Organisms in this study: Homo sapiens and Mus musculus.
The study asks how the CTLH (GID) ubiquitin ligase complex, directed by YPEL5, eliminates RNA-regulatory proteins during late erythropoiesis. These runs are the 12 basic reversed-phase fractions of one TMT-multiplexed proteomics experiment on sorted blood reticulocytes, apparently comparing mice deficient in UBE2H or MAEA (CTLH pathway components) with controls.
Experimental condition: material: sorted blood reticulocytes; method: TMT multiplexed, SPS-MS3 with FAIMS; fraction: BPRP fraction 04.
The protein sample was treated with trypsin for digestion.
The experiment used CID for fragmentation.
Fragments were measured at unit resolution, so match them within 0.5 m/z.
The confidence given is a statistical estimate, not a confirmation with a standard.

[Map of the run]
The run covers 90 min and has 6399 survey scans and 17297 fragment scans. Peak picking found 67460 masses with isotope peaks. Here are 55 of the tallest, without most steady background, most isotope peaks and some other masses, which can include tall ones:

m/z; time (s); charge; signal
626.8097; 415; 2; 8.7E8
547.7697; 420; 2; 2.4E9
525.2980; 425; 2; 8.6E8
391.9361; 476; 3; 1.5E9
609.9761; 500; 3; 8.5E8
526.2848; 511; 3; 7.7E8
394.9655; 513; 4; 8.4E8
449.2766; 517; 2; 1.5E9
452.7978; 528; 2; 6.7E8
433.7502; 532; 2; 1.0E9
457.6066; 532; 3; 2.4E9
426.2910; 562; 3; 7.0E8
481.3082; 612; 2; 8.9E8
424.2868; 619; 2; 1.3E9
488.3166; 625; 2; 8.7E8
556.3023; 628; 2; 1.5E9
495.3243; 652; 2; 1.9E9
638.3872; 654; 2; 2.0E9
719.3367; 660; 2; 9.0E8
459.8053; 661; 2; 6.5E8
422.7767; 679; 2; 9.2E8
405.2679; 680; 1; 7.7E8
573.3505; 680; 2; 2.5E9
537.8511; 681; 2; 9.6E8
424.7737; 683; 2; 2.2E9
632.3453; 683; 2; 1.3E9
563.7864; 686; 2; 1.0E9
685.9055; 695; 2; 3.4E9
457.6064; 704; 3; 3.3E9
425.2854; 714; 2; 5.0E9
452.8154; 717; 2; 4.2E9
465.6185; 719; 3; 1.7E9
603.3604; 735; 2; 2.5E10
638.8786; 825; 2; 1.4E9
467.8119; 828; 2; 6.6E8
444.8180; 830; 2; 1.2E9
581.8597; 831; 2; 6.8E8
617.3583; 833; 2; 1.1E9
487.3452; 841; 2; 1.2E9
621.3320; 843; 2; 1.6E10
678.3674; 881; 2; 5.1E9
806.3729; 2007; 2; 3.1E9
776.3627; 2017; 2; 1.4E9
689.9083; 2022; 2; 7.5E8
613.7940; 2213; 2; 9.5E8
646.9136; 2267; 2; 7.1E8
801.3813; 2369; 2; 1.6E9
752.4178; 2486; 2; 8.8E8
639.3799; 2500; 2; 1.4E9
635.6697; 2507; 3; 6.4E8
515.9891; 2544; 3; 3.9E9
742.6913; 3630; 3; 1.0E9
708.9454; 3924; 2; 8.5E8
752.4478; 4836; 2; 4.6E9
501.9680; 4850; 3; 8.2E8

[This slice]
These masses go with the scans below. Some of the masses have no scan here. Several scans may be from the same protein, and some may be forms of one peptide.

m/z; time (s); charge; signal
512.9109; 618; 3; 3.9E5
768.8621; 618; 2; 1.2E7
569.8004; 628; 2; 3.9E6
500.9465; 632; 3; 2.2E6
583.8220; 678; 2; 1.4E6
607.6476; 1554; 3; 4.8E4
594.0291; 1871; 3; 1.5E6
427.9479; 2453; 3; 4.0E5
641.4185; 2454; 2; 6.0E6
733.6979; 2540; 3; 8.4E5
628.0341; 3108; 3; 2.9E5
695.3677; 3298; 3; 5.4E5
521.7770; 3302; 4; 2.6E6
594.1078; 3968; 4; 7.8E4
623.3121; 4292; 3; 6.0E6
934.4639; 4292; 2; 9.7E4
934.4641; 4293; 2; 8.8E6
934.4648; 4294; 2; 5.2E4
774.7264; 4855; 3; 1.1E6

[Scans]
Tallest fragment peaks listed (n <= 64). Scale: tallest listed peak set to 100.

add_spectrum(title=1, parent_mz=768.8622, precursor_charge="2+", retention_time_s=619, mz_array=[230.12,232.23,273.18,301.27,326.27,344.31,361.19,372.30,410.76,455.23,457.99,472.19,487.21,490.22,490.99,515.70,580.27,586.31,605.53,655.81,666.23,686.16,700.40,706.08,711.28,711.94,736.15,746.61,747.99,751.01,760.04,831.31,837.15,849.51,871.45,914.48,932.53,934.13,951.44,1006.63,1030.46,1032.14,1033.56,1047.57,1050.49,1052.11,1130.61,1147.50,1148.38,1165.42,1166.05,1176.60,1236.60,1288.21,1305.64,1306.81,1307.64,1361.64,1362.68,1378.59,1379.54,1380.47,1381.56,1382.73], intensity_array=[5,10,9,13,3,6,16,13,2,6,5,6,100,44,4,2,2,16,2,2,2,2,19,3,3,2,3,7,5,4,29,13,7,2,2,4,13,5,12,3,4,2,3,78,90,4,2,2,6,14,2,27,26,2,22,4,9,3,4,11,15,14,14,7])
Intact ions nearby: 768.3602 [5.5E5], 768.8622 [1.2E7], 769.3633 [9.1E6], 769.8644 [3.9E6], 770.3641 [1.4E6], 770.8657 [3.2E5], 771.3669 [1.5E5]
Interpreted peaks:
- y2 +GR, 232.23
- y3 +E, 361.19
- y4 +E, 490.22
- y8, 951.44
- y9 +V, 1050.49
- y10 +D, 1165.42
- y11 +A, 1236.60
- b1 +[TMT6plex]-A, 301.27
- b2 +A, 372.30
- b3 +D, 487.21
- b4 +V, 586.31
- b5 +N, 700.40
- b7 +MT, 932.53
- b8 +D, 1047.57
- b9 +E, 1176.60
- b10 +E, 1305.64
- b11 +G, 1362.68
- y4-H2O, 472.19
- y9-NH3, 1033.56
- y10-H2O, 1147.50
- b7-H2O, 914.48
- b8-NH3, 1030.46
- a1, 273.18
- a2, 344.31
- precursor-H2O++, 760.04
- b10 iso1, 1306.81
Best hit: [TMT6plex]-AADVNMTDEEGR
P(correct): 0.99

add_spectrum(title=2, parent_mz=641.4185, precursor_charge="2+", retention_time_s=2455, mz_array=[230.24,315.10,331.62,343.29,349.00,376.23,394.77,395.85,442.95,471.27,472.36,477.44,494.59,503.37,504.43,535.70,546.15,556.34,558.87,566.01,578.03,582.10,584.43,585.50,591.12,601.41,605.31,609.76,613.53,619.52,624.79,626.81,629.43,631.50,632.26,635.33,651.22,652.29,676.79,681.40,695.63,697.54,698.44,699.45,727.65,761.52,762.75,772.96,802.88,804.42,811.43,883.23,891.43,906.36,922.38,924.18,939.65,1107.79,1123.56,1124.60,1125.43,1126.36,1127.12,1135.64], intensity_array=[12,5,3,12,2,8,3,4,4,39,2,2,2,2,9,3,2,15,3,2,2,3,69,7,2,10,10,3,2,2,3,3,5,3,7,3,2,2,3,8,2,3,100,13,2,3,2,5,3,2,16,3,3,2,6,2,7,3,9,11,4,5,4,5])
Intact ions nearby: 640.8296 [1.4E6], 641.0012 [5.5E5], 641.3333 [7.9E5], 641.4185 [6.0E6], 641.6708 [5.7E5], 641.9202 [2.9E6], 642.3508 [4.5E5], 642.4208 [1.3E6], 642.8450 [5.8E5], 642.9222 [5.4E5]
Interpreted peaks:
- y1 +K[TMT6plex], 376.23
- y3 +GA, 504.43
- y4 +P, 601.41
- y5 +P, 698.44
- y6 +L, 811.43
- y7 +Q, 939.65
- b1 +[TMT6plex]-L, 343.29
- b2 +Q, 471.27
- b3 +L, 584.43
- b5-NH3, 761.52
- a3, 556.34
- b2 iso1, 472.36
- b3 iso1, 585.50
- y5 iso1, 699.45
Best hit: [TMT6plex]-LQLPPGAK[TMT6plex]
P(correct): 0.99

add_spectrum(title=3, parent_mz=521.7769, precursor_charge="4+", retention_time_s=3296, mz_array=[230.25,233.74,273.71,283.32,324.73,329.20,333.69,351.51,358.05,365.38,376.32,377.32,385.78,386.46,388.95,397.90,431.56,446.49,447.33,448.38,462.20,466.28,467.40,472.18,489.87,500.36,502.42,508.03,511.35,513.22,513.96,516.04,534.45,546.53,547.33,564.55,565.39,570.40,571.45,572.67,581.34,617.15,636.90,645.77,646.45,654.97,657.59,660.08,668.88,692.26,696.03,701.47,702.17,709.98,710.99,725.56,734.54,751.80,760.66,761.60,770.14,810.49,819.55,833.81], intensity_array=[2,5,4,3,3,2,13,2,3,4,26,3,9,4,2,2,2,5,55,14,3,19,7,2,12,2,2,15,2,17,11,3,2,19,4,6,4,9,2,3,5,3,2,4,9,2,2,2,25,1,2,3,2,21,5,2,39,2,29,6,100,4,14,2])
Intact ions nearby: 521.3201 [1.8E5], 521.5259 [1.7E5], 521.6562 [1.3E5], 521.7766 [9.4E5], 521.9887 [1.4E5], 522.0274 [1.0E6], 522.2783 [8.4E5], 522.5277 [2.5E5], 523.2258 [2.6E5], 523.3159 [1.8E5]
Interpreted peaks:
- y1 +K[TMT6plex], 376.32
- y2 +A, 447.33
- y3 +V, 546.53
- y7++, 513.22
- y8++ +D[Cation:Na], 581.34
- y10++ +QE, 709.98
- y11++ +T, 760.66
- b1 +[TMT6plex]-V, 329.20
- b2 +H, 466.28
- b4++ +VT, 333.69
- b9++, 668.88
- b10++ +M, 734.54
- b11++ +A, 770.14
- b12++ +V, 819.55
- y1 iso1, 377.32
- y2 iso1, 448.38
- b2 iso1, 467.40
Best hit: [TMT6plex]-VHVTQEDFEMAVAK[TMT6plex] with a sodium ion in place of a proton (+21.982 Da) (unlocalised)
P(correct): 0.90

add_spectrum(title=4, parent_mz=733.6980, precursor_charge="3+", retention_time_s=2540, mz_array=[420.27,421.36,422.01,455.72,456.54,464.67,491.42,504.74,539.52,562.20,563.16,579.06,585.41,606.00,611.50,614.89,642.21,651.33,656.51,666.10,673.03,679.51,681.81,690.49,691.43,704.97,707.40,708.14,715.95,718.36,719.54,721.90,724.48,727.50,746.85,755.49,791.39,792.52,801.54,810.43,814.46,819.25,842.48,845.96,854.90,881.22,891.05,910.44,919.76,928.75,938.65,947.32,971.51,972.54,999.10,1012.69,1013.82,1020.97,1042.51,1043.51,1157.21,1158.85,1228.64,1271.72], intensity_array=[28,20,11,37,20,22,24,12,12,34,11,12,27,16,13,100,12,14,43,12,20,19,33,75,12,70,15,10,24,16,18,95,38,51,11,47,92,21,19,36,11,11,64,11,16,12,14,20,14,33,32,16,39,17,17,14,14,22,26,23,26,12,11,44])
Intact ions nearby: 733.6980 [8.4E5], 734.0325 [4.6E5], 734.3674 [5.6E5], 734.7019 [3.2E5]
Interpreted peaks:
- y4, 420.27
- y5 +A, 491.42
- y6 +A, 562.20
- y7 +Q, 690.49
- y8 +T, 791.39
- y9++ +H, 464.67
- y12 +AND, 1228.64
- y12++, 614.89
- y13++ +E, 679.51
- b3 +[TMT6plex]-ILE, 585.41
- b4 +A, 656.51
- b5 +W, 842.48
- b6 +E, 971.51
- b7 +A, 1042.51
- b9 +ND, 1271.72
- b10++ +H, 704.97
- b11++ +T, 755.49
- b13++ +QA, 854.90
- b13-H2O++, 845.96
- b16-H2O++, 938.65
- y17++ or y9, 928.75
- y6 iso1, 563.16
- y7 iso1, 691.43
- y8 iso1, 792.52
- b6 iso1, 972.54
Best hit: [TMT6plex]-ILEAWEANDHTQAAGGMR
P(correct): 0.99

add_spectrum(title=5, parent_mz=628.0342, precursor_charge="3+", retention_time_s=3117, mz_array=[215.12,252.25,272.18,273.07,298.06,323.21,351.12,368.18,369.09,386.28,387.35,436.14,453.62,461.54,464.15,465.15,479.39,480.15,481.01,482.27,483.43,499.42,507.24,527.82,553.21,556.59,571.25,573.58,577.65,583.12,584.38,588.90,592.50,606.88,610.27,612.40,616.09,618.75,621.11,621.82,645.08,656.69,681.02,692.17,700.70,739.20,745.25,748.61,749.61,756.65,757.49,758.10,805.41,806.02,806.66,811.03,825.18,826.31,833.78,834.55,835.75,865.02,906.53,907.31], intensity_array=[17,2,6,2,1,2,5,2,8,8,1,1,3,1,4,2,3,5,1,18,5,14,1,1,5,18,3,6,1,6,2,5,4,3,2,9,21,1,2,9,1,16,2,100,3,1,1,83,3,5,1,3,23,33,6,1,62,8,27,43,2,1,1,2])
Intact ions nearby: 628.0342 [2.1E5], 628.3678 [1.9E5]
Interpreted peaks:
- y2 +PV, 215.12
- y3 +G, 272.18
- y4 +N, 386.28
- y5 +L, 499.42
- b5++, 479.39
- b7++ +PE, 592.50
- b8++ +G, 621.11
- b9++ +A, 656.69
- b10++ +A, 692.17
- b11++ +L, 748.61
- b12++ +N, 805.41
- b13++ +G, 833.78
- y4-H2O, 368.18
- y5-NH3, 482.27
- b13-H2O++, 825.18
- precursor-H2O+++, 621.82
- y4 iso1, 387.35
- y5-NH3 iso1, 483.43
Best hit: [TMT6plex]-K[TMT6plex]ADALPEGAALNGPV at M+1
P(correct): 0.99

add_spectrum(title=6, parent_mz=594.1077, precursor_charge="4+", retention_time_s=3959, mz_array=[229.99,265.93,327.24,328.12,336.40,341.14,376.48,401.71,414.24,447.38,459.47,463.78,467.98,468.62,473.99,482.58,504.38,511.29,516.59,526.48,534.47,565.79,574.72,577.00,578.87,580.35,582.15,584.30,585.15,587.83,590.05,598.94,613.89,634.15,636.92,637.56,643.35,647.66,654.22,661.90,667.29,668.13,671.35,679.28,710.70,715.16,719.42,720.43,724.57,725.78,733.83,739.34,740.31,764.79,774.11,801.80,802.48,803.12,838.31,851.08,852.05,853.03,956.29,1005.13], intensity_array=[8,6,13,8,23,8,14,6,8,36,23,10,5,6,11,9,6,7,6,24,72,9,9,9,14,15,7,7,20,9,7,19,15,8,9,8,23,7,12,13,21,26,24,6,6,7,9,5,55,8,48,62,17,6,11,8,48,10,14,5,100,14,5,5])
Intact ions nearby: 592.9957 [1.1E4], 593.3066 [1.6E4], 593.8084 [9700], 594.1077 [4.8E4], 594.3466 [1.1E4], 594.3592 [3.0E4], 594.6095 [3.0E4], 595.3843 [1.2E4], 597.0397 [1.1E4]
Interpreted peaks:
- y1 +K[TMT6plex], 376.48
- y2 +A, 447.38
- y3 +S, 534.47
- y4 +H, 671.35
- y4++, 336.40
- y9++, 577.00
- y11++ +GL, 661.90
- y12++ +D, 719.42
- b5++, 526.48
- b8++ +GLL, 668.13
- b9++ +I, 724.57
- b10++ +V, 774.11
- b11++ +G, 802.48
- b12++ +V, 852.05
- b14+++ +HS, 643.35
Best hit: [TMT6plex]-FSDK[TMT6plex]DGLLIVGVHSAK[TMT6plex]
P(correct): 0.99

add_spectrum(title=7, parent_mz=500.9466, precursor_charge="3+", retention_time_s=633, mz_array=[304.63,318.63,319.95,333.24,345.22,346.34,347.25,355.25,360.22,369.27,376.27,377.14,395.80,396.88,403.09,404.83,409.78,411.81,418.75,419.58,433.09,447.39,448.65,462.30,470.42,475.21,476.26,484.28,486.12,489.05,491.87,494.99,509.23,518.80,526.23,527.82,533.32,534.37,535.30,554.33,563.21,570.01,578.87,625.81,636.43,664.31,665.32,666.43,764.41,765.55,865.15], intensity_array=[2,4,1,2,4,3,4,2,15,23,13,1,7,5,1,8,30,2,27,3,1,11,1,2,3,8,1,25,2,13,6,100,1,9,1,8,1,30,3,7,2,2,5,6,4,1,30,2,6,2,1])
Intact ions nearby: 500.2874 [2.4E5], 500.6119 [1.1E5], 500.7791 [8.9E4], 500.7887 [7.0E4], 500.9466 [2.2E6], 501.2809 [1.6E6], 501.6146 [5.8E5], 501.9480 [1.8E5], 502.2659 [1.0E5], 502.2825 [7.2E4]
Interpreted peaks:
- y1 +K[TMT6plex], 376.27
- y2 +A, 447.39
- y3 +S, 534.37
- y4 +M, 665.32
- y4++, 333.24
- y5 +V, 764.41
- y9++, 578.87
- b1 +[TMT6plex]-D, 345.22
- b4 +GPH, 636.43
- b4++, 318.63
- b5++ +T, 369.27
- b6++ +V, 418.75
- b7++ +M, 484.28
- b8++ +S, 527.82
- b5-H2O++, 360.22
- b6-H2O++, 409.78
- b7-H2O++, 475.21
- b8-H2O++, 518.80
- precursor-H2O+++, 494.99
- y1 iso1, 377.14
- y3 iso1, 535.30
- y4 iso1, 666.43
- y5 iso1, 765.55
Best hit: [TMT6plex]-DGPHTVMSAK[TMT6plex]
P(correct): 0.99

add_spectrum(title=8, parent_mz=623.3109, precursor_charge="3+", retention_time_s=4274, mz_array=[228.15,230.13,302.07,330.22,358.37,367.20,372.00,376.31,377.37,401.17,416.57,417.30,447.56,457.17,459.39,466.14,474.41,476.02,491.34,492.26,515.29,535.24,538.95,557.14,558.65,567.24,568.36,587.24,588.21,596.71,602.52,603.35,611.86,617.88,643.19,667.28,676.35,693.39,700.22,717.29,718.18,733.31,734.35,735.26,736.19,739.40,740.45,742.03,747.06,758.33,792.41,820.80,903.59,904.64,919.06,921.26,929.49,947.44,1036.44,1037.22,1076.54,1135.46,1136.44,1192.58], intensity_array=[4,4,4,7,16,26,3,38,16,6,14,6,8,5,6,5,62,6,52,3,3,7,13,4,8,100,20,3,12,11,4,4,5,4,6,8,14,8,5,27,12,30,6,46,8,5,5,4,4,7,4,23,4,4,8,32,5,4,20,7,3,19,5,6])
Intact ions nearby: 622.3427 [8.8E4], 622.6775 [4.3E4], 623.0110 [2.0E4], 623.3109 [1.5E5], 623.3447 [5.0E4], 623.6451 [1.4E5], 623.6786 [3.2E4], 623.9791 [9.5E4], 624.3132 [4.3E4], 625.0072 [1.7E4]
Interpreted peaks:
- y1 +K[TMT6plex], 376.31
- y2 +D, 491.34
- y4 +GQ, 676.35
- y5 +G, 733.31
- y5++, 367.20
- y6++ +V, 416.57
- y7 +D, 947.44
- y7++, 474.41
- y8++ +W, 567.24
- y10++ +TV, 667.28
- y12++ +C[Carbamidomethyl]F, 820.80
- b2 +NI, 228.15
- b4 +C[Carbamidomethyl]F, 535.24
- b6 +TV, 735.26
- b7 +W, 921.26
- b8 +D, 1036.44
- b9 +V, 1135.46
- b10 +G, 1192.58
- b10++, 596.71
- b6-H2O, 717.29
- y1-H2O or y5-H2O++, 358.37
- b10-H2O++ or b10-NH3++, 588.21
- y2 iso1, 492.26
- b6-H2O iso1, 718.18
- y5 iso1, 734.35
- b6 iso1, 736.19
- b9 iso1, 1136.44
Best hit: NIC[Carbamidomethyl]FTVWDVGGQDK[TMT6plex]
P(correct): 0.99

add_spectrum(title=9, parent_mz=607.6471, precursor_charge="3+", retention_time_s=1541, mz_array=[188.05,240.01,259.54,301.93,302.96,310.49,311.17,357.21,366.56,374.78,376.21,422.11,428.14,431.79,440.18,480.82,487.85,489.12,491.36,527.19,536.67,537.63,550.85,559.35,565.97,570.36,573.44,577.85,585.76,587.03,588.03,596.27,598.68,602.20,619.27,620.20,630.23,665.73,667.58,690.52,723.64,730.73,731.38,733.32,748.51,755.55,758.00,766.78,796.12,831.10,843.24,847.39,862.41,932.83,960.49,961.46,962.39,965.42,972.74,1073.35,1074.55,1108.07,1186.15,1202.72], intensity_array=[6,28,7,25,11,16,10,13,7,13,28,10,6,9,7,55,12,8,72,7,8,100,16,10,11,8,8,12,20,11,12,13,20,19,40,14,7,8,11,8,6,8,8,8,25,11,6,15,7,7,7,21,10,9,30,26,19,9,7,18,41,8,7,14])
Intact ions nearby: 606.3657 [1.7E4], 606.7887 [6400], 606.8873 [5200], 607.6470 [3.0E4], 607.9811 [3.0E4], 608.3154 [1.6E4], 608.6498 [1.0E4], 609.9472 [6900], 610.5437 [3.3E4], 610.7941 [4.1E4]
Interpreted peaks:
- y1 +K[TMT6plex], 376.21
- y2 +D, 491.36
- y3 +Q, 619.27
- y3++, 310.49
- y4 +E, 748.51
- y4++, 374.78
- y6++ +IL, 487.85
- b6, 847.39
- b7 +I, 960.49
- b7++, 480.82
- b8++ +L, 537.63
- b9 +E, 1202.72
- b10++ +Q, 665.73
- b11++ +D, 723.64
- y4-NH3, 731.38
- y3 iso1, 620.20
Best hit: [TMT6plex]-DDANSDILEQDK[TMT6plex]
P(correct): 0.99

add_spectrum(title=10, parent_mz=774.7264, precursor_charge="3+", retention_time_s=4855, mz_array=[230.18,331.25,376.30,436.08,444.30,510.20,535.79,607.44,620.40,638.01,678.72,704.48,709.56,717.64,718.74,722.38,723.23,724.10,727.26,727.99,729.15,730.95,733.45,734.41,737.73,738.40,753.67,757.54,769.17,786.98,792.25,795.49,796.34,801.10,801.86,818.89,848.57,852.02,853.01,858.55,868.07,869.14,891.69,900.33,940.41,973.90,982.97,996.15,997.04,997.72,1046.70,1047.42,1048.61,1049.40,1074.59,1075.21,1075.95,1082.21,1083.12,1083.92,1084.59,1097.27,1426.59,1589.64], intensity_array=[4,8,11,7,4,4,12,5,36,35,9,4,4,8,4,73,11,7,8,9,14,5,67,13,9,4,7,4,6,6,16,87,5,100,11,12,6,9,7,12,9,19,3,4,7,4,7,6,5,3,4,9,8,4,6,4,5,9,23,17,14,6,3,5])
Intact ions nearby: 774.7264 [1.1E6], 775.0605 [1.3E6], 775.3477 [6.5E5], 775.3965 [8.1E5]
Interpreted peaks:
- y1 +K[TMT6plex], 376.30
- y3 +PF, 620.40
- y4 +L, 733.45
- y5 +D, 848.57
- y7 +AE, 1048.61
- y10++ +GND[Cation:Na], 678.72
- y11++ +P, 727.26
- y12++ +F, 801.10
- y13++ +D, 858.55
- y14++ +Y, 940.41
- b1 +[TMT6plex]-T, 331.25
- b2 +L, 444.30
- b3 +Y, 607.44
- b4 +D, 722.38
- b9++, 638.01
- b11++ +AE, 737.73
- b12 +D, 1589.64
- b12++, 795.49
- b13++ +L, 852.02
- b14++ +P, 900.33
- b15++ +F, 973.90
- b4 iso1, 723.23
- y4 iso1, 734.41
Best hit: [TMT6plex]-TLYDFPGNDAEDLPFK[TMT6plex] with a sodium ion in place of a proton (+21.982 Da); the site is not settled
P(correct): 0.90

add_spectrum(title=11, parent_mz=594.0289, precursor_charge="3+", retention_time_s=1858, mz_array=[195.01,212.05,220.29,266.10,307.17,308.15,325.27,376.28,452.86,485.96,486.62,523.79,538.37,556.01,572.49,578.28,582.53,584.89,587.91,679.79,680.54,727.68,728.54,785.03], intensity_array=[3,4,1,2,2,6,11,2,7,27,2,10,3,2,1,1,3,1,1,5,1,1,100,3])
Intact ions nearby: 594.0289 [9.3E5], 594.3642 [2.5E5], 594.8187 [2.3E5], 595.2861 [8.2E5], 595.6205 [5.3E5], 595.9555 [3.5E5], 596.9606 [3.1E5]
Interpreted peaks:
- y6++, 538.37
- y9++ +PSV, 679.79
- y10++ +P, 728.54
- y10+++, 485.96
- y11++ +L, 785.03
- y11+++, 523.79
- b2 +NP, 212.05
- b3 +L, 325.27
- b2-NH3, 195.01
- b3-NH3, 308.15
Best hit: NPLPPSVGVADK[TMT6plex]K[TMT6plex]
P(correct): 0.99

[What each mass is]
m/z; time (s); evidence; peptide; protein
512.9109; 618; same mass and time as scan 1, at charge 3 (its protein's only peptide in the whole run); [TMT6plex]-AADVNMTDEEGR; Acbd6 (rests on one peptide)
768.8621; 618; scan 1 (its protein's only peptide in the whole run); [TMT6plex]-AADVNMTDEEGR; Acbd6 (rests on one peptide)
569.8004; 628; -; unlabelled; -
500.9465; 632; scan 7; [TMT6plex]-DGPHTVMSAK[TMT6plex]; Ncoa7
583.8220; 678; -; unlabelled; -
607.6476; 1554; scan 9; [TMT6plex]-DDANSDILEQDK[TMT6plex]; Ncoa7
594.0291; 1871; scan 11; NPLPPSVGVADK[TMT6plex]K[TMT6plex]; Serbp1
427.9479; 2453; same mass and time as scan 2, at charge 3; [TMT6plex]-LQLPPGAK[TMT6plex]; Nhlrc2
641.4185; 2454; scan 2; [TMT6plex]-LQLPPGAK[TMT6plex]; Nhlrc2
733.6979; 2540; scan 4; [TMT6plex]-ILEAWEANDHTQAAGGMR; Ppp6r2
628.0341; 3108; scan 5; [TMT6plex]-K[TMT6plex]ADALPEGAALNGPV at M+1; Ppp6r2
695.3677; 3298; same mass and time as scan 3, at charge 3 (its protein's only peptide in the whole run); [TMT6plex]-VHVTQEDFEMAVAK[TMT6plex] plus a sodium ion in place of a proton (+21.982 Da), site not determined; Psmc5 (rests on one peptide)
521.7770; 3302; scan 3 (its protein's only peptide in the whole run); [TMT6plex]-VHVTQEDFEMAVAK[TMT6plex] plus a sodium ion in place of a proton (+21.982 Da), site not determined; Psmc5 (rests on one peptide)
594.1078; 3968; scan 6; [TMT6plex]-FSDK[TMT6plex]DGLLIVGVHSAK[TMT6plex]; Nhlrc2
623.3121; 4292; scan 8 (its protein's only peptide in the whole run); NIC[Carbamidomethyl]FTVWDVGGQDK[TMT6plex]; Arf4 (or a close relative) (rests on one peptide)
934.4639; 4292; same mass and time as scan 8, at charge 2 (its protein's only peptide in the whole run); NIC[Carbamidomethyl]FTVWDVGGQDK[TMT6plex]; Arf4 (or a close relative) (rests on one peptide)
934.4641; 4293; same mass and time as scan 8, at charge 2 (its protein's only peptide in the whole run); NIC[Carbamidomethyl]FTVWDVGGQDK[TMT6plex]; Arf4 (or a close relative) (rests on one peptide)
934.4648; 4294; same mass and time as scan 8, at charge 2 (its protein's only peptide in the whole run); NIC[Carbamidomethyl]FTVWDVGGQDK[TMT6plex]; Arf4 (or a close relative) (rests on one peptide)
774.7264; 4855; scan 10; [TMT6plex]-TLYDFPGNDAEDLPFK[TMT6plex] with a sodium ion in place of a proton (+21.982 Da); the site is not settled; Crkl

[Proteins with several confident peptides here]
- Scans 2 and 6: 2 peptides of NHL repeat-containing protein 2 (Nhlrc2, Q8BZW8). These scans cover residues 107-122 and 619-626 of its 725 residues.
- Scans 4 and 5: 2 peptides of Serine/threonine-protein phosphatase 6 regulatory subunit 2 (Ppp6r2, Q8R3Q2). These scans cover residues 458-475 and 909-923 of its 923 residues.
- Scans 7 and 9: 2 peptides of Nuclear receptor coactivator 7 (Ncoa7, Q6DFV7). These scans cover residues 46-57 and 448-457 of its 943 residues.